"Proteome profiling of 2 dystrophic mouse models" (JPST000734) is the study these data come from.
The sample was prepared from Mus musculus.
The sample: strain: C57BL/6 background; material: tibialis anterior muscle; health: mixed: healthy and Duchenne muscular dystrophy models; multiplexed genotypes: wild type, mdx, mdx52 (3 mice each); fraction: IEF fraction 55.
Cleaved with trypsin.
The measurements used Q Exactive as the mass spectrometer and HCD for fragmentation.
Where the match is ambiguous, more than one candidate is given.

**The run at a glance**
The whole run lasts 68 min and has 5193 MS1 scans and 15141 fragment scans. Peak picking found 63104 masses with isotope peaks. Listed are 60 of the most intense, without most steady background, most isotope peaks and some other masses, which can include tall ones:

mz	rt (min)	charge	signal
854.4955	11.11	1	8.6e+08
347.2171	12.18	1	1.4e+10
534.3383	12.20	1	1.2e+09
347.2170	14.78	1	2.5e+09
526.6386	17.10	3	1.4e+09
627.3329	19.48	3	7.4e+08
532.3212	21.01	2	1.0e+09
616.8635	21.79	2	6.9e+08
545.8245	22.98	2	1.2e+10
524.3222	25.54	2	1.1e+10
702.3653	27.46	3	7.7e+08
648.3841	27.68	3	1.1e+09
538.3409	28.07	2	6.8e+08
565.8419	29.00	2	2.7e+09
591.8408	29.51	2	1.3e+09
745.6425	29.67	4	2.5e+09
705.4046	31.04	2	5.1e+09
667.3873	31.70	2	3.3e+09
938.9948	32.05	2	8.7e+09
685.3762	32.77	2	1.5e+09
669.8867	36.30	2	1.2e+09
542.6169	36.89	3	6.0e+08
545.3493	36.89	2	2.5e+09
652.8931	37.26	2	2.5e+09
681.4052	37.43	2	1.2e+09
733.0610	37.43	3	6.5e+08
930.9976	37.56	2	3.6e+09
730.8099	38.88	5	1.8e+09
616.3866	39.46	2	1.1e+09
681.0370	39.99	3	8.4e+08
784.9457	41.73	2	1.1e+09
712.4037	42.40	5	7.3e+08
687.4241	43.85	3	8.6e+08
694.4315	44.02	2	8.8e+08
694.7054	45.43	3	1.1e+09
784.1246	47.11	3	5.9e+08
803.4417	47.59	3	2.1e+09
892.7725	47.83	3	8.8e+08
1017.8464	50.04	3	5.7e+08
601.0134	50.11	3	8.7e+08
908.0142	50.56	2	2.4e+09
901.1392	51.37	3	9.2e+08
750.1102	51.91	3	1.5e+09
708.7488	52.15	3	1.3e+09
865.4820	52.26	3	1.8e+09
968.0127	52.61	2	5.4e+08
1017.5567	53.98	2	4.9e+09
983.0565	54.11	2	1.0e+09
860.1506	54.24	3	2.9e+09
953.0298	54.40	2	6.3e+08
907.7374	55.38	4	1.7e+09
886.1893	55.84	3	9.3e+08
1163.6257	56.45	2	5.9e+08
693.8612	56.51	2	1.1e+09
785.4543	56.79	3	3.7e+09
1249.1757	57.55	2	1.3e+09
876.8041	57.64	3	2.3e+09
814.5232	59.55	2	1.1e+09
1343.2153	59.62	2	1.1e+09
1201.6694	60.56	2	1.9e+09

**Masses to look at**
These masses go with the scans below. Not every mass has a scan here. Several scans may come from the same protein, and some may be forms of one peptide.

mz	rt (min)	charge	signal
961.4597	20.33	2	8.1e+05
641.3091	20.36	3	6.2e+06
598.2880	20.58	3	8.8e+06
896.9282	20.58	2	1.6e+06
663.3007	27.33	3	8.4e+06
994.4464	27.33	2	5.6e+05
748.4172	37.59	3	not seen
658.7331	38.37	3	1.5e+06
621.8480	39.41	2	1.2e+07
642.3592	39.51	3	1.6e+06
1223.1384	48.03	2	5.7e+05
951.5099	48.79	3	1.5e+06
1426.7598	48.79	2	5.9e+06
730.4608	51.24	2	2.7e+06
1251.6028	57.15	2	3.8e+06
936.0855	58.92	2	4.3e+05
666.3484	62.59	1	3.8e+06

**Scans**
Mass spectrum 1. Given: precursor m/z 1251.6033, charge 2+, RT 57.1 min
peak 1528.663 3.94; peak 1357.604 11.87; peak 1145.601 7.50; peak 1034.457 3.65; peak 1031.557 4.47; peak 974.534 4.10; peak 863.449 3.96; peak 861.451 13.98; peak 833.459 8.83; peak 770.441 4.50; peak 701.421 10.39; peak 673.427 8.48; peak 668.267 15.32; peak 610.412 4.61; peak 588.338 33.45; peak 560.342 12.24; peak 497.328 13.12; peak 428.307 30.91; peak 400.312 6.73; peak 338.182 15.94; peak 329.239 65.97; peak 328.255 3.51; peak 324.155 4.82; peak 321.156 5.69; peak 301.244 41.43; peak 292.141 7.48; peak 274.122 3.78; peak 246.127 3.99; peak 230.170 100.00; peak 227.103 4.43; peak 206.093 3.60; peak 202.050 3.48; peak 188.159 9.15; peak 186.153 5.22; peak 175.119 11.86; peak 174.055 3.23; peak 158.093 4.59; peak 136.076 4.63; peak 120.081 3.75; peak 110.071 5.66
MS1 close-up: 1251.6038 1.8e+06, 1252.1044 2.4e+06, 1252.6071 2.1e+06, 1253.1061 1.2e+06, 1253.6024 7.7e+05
Peak assignments:
175.12: y_1 +R
338.18: y_2 +Y
1034.46: y_7
1357.60: y_10 +PPE
1528.66: y_12 +GN
329.24: b_1 +(+229.16)-V
428.31: b_2 +V
588.34: b_3 +C(+57.02)
701.42: b_4 +I
861.45: b_5 +C(+57.02)
974.53: b_6 +L
1031.56: b_7 +G
1145.60: b_8 +N
158.09: y_1-17
321.16: y_2-17
668.27: y_4-17
301.24: a_1
400.31: a_2
560.34: a_3
673.43: a_4
833.46: a_5
227.10: PE internal
246.13: C(+57.02)I-28 internal
274.12: C(+57.02)I internal
324.16: PPE internal
120.08: immonium F
136.08: immonium Y
230.17: tag ion
Leading candidate: (+229.16)-VVC(+57.02)IC(+57.02)LGNPPETFTW(+31.99)EYR (prob. 0.85) / anything else (prob. 0.15)

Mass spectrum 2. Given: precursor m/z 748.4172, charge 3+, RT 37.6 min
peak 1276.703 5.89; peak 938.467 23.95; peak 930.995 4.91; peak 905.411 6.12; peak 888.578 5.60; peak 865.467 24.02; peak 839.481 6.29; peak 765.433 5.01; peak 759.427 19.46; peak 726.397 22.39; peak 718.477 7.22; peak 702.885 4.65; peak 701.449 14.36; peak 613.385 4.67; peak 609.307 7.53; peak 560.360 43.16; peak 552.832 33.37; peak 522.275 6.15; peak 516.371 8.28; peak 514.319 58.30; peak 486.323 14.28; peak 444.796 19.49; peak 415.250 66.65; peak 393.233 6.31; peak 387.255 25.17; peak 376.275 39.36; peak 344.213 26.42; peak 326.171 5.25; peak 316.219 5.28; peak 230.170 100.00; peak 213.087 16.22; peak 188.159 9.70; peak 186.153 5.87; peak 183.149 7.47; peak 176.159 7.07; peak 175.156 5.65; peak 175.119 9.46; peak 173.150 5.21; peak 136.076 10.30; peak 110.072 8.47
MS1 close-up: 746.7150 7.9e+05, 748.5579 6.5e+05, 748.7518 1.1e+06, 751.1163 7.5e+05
Peak assignments:
376.28: y_1 +K(+229.16)
718.48: y_4 +SVR
888.58: y_6 +AV
444.80: y_6(2+)
552.83: y_8(2+) +SE
1276.70: y_10 +GD
702.89: y_11(2+) +Q
759.43: y_12(2+) +I
865.47: y_14(2+) +PD
344.21: b_1 +(+229.16)-N
415.25: b_2 +A
514.32: b_3 +V
726.40: b_5 +PD
839.48: b_6 +I
701.45: y_4-17
316.22: a_1
387.26: a_2
486.32: a_3
213.09: PD internal
326.17: PDI internal
230.17: tag ion
Leading candidate: (+229.16)-NAVPDIQGDSEAVSVRK(+229.16) (prob. 0.99)

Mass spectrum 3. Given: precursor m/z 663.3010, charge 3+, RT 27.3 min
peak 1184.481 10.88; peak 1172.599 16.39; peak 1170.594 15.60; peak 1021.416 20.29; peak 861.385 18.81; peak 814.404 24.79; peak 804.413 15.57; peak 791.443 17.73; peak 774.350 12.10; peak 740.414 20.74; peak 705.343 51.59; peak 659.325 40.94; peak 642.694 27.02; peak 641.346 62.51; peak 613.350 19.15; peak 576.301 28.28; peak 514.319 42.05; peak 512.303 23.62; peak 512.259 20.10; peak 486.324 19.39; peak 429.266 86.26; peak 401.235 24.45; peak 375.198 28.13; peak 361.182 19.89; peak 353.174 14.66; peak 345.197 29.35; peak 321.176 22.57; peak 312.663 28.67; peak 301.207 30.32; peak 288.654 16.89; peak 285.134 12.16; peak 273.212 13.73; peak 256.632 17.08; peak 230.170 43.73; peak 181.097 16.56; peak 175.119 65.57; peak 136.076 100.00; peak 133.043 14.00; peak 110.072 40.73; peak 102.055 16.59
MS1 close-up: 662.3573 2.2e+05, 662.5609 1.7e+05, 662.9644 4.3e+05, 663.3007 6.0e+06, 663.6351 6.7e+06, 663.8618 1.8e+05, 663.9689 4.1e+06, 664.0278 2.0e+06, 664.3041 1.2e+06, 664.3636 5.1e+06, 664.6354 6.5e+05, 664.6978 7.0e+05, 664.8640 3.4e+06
Peak assignments:
175.12: y_1 +R
375.20: y_3 +AE
512.26: y_4 +H
256.63: y_4(2+)
659.33: y_5 +F
774.35: y_6 +D
861.39: y_7 +S
1021.42: y_8 +C(+57.02)
1184.48: y_9 +Y
301.21: b_1 +(+229.16)-A
429.27: b_2 +Q
576.30: b_3 +M(+15.99)
705.34: b_4 +E
804.41: b_5 +V
512.30: b_3-64
641.35: b_4-64
740.41: b_5-64
273.21: a_1
285.13: FH internal
102.06: immonium E
110.07: immonium H
133.04: immonium C(cam)
136.08: immonium Y
230.17: tag ion
Leading candidate: (+229.16)-AQM(+15.99)EVYC(+57.02)SDFHAER (prob. 0.99)

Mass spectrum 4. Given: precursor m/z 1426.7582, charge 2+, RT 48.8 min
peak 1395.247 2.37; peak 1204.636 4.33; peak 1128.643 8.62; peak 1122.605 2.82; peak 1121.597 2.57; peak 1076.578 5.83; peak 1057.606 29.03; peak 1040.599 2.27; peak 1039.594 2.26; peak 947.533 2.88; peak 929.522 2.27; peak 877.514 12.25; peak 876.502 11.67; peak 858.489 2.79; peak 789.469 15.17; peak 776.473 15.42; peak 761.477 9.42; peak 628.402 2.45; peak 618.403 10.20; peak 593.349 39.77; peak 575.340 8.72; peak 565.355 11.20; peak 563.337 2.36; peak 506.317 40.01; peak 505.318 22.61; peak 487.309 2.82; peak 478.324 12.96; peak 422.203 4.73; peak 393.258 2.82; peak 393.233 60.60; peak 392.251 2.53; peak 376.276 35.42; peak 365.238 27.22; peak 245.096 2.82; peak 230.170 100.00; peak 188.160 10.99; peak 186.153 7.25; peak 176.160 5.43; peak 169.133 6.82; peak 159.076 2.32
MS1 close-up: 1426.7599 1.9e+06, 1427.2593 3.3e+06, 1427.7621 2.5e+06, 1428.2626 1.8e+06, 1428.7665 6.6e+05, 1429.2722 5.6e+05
Peak assignments:
376.28: y_1 +K(+229.16)
505.32: y_2 +E
618.40: y_3 +I
776.47: y_5 +GT
877.51: y_6 +T
1121.60: y_8 +PM(+15.99)
393.23: b_1 +(+229.16)-Y
506.32: b_2 +L
593.35: b_3 +S
789.47: b_5 +PV
876.50: b_6 +S
947.53: b_7 +A
1076.58: b_8 +E
1204.64: b_10 +GA
487.31: y_2-18
1057.61: y_8-64
1128.64: y_9-64
575.34: b_3-18
858.49: b_6-18
929.52: b_7-18
365.24: a_1
478.32: a_2
565.36: a_3
761.48: a_5
159.08: SA internal
245.10: PM(+15.99) internal
230.17: tag ion
1122.61: y_8+i
Leading candidate: (+229.16)-YLSPVSAEGAQGGTIAPM(+15.99)TGTIEK(+229.16) (prob. 0.99)

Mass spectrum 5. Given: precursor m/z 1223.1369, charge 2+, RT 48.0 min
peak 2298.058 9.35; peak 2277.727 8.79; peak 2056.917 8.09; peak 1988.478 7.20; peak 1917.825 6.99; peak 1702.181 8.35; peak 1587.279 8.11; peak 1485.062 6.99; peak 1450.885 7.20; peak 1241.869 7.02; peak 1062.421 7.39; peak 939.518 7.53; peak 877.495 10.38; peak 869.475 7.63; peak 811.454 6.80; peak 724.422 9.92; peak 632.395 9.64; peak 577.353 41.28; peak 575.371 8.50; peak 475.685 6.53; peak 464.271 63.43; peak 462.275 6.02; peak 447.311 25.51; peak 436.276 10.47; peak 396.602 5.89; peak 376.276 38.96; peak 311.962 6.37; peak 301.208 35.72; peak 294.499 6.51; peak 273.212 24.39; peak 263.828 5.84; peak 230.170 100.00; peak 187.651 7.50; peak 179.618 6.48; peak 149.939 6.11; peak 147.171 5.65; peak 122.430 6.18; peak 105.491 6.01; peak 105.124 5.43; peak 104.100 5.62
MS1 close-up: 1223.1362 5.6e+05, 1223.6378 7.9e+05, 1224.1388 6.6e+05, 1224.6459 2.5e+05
Peak assignments:
376.28: y_1 +K(+229.16)
447.31: y_2 +A
575.37: y_4 +GA
632.40: y_5 +G
877.50: y_8 +ASS
301.21: b_1 +(+229.16)-A
464.27: b_2 +Y
577.35: b_3 +L
724.42: b_4 +F
811.45: b_5 +S
939.52: b_7 +GA
273.21: a_1
436.28: a_2
230.17: tag ion
Leading candidate: (+229.16)-AYLFSGAQTAEAEASSGGAAK(+229.16) (prob. 0.99)

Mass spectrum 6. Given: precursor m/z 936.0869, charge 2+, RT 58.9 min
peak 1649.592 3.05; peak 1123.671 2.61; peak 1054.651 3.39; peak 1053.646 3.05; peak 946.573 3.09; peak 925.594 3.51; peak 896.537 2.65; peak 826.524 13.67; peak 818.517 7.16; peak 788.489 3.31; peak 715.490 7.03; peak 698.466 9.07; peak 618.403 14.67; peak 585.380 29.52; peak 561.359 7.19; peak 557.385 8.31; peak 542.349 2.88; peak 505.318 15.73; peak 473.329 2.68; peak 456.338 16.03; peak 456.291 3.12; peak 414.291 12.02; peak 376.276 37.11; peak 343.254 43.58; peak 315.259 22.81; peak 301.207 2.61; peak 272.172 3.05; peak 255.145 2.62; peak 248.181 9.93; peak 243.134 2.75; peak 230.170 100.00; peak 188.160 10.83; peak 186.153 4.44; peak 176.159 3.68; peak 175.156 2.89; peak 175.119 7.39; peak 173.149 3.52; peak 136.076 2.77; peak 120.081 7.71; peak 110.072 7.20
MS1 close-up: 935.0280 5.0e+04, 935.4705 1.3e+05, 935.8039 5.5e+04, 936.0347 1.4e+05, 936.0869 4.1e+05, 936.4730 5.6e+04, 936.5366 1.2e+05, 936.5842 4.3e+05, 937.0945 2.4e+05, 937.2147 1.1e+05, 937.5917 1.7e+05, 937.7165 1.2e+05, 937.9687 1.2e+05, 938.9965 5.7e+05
Peak assignments:
376.28: y_1 +K(+229.16)
505.32: y_2 +E
618.40: y_3 +L
818.52: y_5 +SI
946.57: y_6 +Q
343.25: b_1 +(+229.16)-I
456.34: b_2 +L
585.38: b_3 +E
698.47: b_4 +L
826.52: b_5 +Q
925.59: b_6 +V
1053.65: b_7 +Q
315.26: a_1
557.39: a_3
243.13: LE internal
230.17: tag ion
1054.65: b_7+i
Leading candidate: (+229.16)-ILELQVQSILEK(+229.16) (prob. 0.99)

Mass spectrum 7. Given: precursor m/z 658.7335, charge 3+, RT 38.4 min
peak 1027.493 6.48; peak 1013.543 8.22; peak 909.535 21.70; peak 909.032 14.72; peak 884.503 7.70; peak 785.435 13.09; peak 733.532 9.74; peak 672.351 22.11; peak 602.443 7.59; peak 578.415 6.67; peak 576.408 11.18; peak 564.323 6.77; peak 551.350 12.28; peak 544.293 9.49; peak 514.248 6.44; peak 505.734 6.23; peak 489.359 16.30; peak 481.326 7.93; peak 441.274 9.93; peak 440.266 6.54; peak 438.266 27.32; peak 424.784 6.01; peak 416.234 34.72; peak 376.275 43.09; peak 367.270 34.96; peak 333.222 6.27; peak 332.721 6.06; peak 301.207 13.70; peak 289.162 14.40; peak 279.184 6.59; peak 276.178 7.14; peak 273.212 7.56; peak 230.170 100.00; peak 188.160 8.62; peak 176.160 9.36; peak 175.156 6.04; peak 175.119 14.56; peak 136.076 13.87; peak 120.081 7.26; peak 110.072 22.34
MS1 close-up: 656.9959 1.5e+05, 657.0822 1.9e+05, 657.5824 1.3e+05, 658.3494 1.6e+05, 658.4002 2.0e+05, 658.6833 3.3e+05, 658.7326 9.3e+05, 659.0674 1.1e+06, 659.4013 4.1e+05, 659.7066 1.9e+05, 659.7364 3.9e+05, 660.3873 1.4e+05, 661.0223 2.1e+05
Peak assignments:
376.28: y_1 +K(+229.16)
733.53: y_2 +K(+229.16)
367.27: y_2(2+)
424.78: y_3(2+) +D
481.33: y_4(2+) +I
301.21: b_1 +(+229.16)-A
416.23: b_2 +D
544.29: b_3 +Q
672.35: b_4 +Q
785.44: b_5 +L
884.50: b_6 +V
1013.54: b_7 +E
273.21: a_1
230.17: tag ion
Leading candidate: (+229.16)-ADQQLVEIDK(+229.16)K(+229.16) (prob. 0.99)

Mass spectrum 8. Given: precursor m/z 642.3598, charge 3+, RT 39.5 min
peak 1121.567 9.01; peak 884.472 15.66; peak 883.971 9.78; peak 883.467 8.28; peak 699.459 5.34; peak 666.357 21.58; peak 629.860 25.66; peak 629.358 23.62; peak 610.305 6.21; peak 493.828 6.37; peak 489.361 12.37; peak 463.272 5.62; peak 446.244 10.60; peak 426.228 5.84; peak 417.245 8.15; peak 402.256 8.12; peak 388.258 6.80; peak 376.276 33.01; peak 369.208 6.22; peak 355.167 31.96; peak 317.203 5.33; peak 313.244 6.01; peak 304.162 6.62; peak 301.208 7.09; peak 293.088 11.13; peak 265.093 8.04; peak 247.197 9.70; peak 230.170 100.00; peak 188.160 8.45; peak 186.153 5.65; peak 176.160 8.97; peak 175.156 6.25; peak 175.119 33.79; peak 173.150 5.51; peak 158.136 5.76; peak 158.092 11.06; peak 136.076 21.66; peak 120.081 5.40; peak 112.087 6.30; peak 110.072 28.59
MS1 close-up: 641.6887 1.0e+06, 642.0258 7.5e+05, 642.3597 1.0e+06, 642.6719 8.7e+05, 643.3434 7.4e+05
Peak assignments:
175.12: y_1 +R
666.36: y_6
317.20: b_1 +(+229.16)-S
446.24: b_2 +E
402.26: b_3(2+) +K(+229.16)
629.36: b_7(2+)
158.09: y_1-17
112.09: immonium R-17
136.08: immonium Y
230.17: tag ion
629.86: b_7(2+)+i
Leading candidate: (+229.16)-SEK(+229.16)PLEDLTGGYR as its M+2 isotope (prob. 0.75) / anything else (prob. 0.25)

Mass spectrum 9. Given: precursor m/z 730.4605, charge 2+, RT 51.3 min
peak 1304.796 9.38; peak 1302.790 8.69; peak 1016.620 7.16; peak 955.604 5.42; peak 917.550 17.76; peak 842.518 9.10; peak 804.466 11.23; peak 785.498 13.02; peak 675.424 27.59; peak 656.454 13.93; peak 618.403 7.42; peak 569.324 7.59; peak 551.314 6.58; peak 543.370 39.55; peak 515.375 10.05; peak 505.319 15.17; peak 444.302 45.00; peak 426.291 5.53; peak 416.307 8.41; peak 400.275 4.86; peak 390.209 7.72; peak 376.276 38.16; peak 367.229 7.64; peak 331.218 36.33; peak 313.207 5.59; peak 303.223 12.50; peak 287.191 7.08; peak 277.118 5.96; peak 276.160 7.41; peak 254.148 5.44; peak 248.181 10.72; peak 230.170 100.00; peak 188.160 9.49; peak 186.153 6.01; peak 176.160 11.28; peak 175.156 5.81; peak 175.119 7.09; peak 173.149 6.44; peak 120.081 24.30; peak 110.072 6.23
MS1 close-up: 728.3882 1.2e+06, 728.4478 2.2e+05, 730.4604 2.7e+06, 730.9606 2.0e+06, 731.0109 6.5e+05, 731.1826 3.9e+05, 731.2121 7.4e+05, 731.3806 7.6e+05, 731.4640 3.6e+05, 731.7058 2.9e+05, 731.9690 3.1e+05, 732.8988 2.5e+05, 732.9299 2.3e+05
Peak assignments:
376.28: y_1 +K(+229.16)
505.32: y_2 +E
618.40: y_3 +L
675.42: y_4 +G
804.47: y_5 +E
917.55: y_6 +L
1016.62: y_7 +V
331.22: b_1 +(+229.16)-T
444.30: b_2 +L
543.37: b_3 +V
656.45: b_4 +L
785.50: b_5 +E
842.52: b_6 +G
955.60: b_7 +L
426.29: b_2-18
303.22: a_1
416.31: a_2
515.38: a_3
230.17: tag ion
Leading candidate: (+229.16)-TLVLEGLEK(+229.16) (prob. 0.99)

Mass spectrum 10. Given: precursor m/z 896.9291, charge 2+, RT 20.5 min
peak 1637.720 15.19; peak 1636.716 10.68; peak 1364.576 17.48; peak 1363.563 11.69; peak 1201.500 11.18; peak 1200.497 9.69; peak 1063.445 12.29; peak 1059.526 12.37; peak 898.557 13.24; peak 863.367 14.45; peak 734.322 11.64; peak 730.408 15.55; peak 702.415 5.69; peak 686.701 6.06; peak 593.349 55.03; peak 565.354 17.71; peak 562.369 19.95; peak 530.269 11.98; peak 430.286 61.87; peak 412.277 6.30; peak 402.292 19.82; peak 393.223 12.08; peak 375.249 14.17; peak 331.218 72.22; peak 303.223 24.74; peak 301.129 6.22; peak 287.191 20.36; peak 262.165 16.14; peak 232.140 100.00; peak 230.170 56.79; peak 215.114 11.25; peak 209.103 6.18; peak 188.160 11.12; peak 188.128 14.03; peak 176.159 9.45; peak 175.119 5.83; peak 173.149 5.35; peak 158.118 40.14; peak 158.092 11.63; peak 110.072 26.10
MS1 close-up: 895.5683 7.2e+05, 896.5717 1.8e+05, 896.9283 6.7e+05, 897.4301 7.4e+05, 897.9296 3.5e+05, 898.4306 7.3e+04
Peak assignments:
175.12: y_1 +R
232.14: y_2 +G
734.32: y_6
863.37: y_7 +E
1063.45: y_9 +AE
1200.50: y_10 +H
1363.56: y_11 +Y
331.22: b_1 +(+229.16)-T
430.29: b_2 +V
593.35: b_3 +Y
730.41: b_4 +H
1059.53: b_7 +AEE
530.27: b_7(2+)
158.09: y_1-17
215.11: y_2-17
412.28: b_2-18
303.22: a_1
402.29: a_2
565.35: a_3
702.42: a_4
209.10: HA internal
301.13: YH internal
110.07: immonium H
230.17: tag ion
1201.50: y_10+i
1364.58: y_11+i
Leading candidate: (+229.16)-TVYHAEEVQC(+57.02)DGR (prob. 0.99)

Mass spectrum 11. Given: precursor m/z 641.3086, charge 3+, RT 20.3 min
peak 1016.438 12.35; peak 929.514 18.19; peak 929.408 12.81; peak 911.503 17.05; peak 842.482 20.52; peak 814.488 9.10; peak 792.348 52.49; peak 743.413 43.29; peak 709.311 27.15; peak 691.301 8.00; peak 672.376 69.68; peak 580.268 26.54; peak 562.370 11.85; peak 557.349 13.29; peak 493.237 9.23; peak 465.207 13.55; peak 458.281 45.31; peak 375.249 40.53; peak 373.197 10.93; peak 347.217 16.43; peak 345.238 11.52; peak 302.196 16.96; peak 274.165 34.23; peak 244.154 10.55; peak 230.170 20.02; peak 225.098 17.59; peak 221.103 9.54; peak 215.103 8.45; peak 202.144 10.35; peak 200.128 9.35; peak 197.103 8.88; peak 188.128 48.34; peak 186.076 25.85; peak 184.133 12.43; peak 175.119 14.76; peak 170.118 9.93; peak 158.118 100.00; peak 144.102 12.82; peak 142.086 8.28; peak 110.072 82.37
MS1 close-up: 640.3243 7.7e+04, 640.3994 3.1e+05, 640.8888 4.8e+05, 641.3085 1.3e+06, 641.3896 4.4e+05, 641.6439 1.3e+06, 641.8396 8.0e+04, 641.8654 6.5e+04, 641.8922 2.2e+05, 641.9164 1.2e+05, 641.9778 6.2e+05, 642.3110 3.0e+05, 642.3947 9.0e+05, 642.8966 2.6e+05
Peak assignments:
175.12: y_1 +R
493.24: y_5
580.27: y_6 +S
709.31: y_7 +E
458.28: b_1 +(+229.16)-K(+100.02)
557.35: b_2 +V
672.38: b_3 +D
743.41: b_4 +A
842.48: b_5 +V
929.51: b_6 +S
691.30: y_7-18
792.35: y_8-64
929.41: y_9-64
1016.44: y_10-64
911.50: b_6-18
814.49: a_5
197.10: SH-28 internal
215.10: VD internal
225.10: SH internal
110.07: immonium H
230.17: tag ion
Leading candidate: (+229.16)-K(+100.02)VDAVSHM(+15.99)ESSGSSR (prob. 0.85) / anything else (prob. 0.15)

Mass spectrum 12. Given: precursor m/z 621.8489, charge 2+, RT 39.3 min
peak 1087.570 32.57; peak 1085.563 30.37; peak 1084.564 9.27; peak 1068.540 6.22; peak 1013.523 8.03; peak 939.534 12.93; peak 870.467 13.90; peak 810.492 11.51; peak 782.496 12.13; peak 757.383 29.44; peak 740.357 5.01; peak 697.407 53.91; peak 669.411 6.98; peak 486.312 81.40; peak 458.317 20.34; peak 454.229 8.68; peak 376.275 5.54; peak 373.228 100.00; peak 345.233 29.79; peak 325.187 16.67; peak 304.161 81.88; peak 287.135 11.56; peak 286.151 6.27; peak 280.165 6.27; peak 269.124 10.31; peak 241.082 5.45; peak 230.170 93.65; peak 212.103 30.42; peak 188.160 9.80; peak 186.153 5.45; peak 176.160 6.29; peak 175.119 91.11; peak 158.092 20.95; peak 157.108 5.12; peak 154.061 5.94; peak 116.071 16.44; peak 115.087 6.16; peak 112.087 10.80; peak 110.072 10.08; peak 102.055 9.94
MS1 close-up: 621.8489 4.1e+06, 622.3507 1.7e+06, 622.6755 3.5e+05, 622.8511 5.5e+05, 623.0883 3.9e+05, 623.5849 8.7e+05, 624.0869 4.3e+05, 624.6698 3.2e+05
Peak assignments:
175.12: y_1 +R
304.16: y_2 +E
757.38: y_6
870.47: y_7 +L
373.23: b_1 +(+229.16)-E(+14.02)
486.31: b_2 +L
697.41: b_4 +PN
810.49: b_5 +I
939.53: b_6 +E
157.11: y_1-18
158.09: y_1-17
286.15: y_2-18
287.14: y_2-17
740.36: y_6-17
345.23: a_1
458.32: a_2
669.41: a_4
782.50: a_5
212.10: PN internal
325.19: LPN internal
454.23: PNIE internal
102.06: immonium E
112.09: immonium R-17
230.17: tag ion
Leading candidate: (+229.16)-E(+14.02)LPNIEER (prob. 0.90)

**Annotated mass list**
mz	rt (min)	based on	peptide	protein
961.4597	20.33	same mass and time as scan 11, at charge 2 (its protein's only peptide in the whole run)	(+229.16)-K(+100.02)VDAVSHM(+15.99)ESSGSSR	Naca (rests on one peptide)
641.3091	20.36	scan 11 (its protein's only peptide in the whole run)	(+229.16)-K(+100.02)VDAVSHM(+15.99)ESSGSSR	Naca (rests on one peptide)
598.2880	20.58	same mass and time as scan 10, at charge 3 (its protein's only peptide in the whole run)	(+229.16)-TVYHAEEVQC(+57.02)DGR	Csrp2 (rests on one peptide)
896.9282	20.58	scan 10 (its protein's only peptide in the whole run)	(+229.16)-TVYHAEEVQC(+57.02)DGR	Csrp2 (rests on one peptide)
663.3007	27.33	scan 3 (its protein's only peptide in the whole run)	(+229.16)-AQM(+15.99)EVYC(+57.02)SDFHAER	Optn (rests on one peptide)
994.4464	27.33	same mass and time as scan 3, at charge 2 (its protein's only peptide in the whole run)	(+229.16)-AQM(+15.99)EVYC(+57.02)SDFHAER	Optn (rests on one peptide)
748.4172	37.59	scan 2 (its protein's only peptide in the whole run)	(+229.16)-NAVPDIQGDSEAVSVRK(+229.16)	Pkig (rests on one peptide)
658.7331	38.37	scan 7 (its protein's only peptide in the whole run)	(+229.16)-ADQQLVEIDK(+229.16)K(+229.16)	Nipbl (rests on one peptide)
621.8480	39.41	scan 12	(+229.16)-E(+14.02)LPNIEER	Col6a3
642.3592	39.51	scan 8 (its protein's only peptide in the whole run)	(+229.16)-SEK(+229.16)PLEDLTGGYR as its M+2 isotope (uncertain)	Optn, if the peptide is right (rests on one peptide)
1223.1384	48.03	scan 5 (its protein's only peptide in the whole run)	(+229.16)-AYLFSGAQTAEAEASSGGAAK(+229.16)	Myh2 (rests on one peptide)
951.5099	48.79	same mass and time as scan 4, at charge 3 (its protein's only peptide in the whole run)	(+229.16)-YLSPVSAEGAQGGTIAPM(+15.99)TGTIEK(+229.16)	Mccc1 (rests on one peptide)
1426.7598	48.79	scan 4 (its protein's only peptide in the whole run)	(+229.16)-YLSPVSAEGAQGGTIAPM(+15.99)TGTIEK(+229.16)	Mccc1 (rests on one peptide)
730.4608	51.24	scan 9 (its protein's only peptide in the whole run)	(+229.16)-TLVLEGLEK(+229.16)	Vwa8 (rests on one peptide)
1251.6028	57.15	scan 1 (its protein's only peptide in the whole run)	(+229.16)-VVC(+57.02)IC(+57.02)LGNPPETFTW(+31.99)EYR	Blmh (rests on one peptide)
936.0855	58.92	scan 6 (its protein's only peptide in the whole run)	(+229.16)-ILELQVQSILEK(+229.16)	Ifih1 (rests on one peptide)
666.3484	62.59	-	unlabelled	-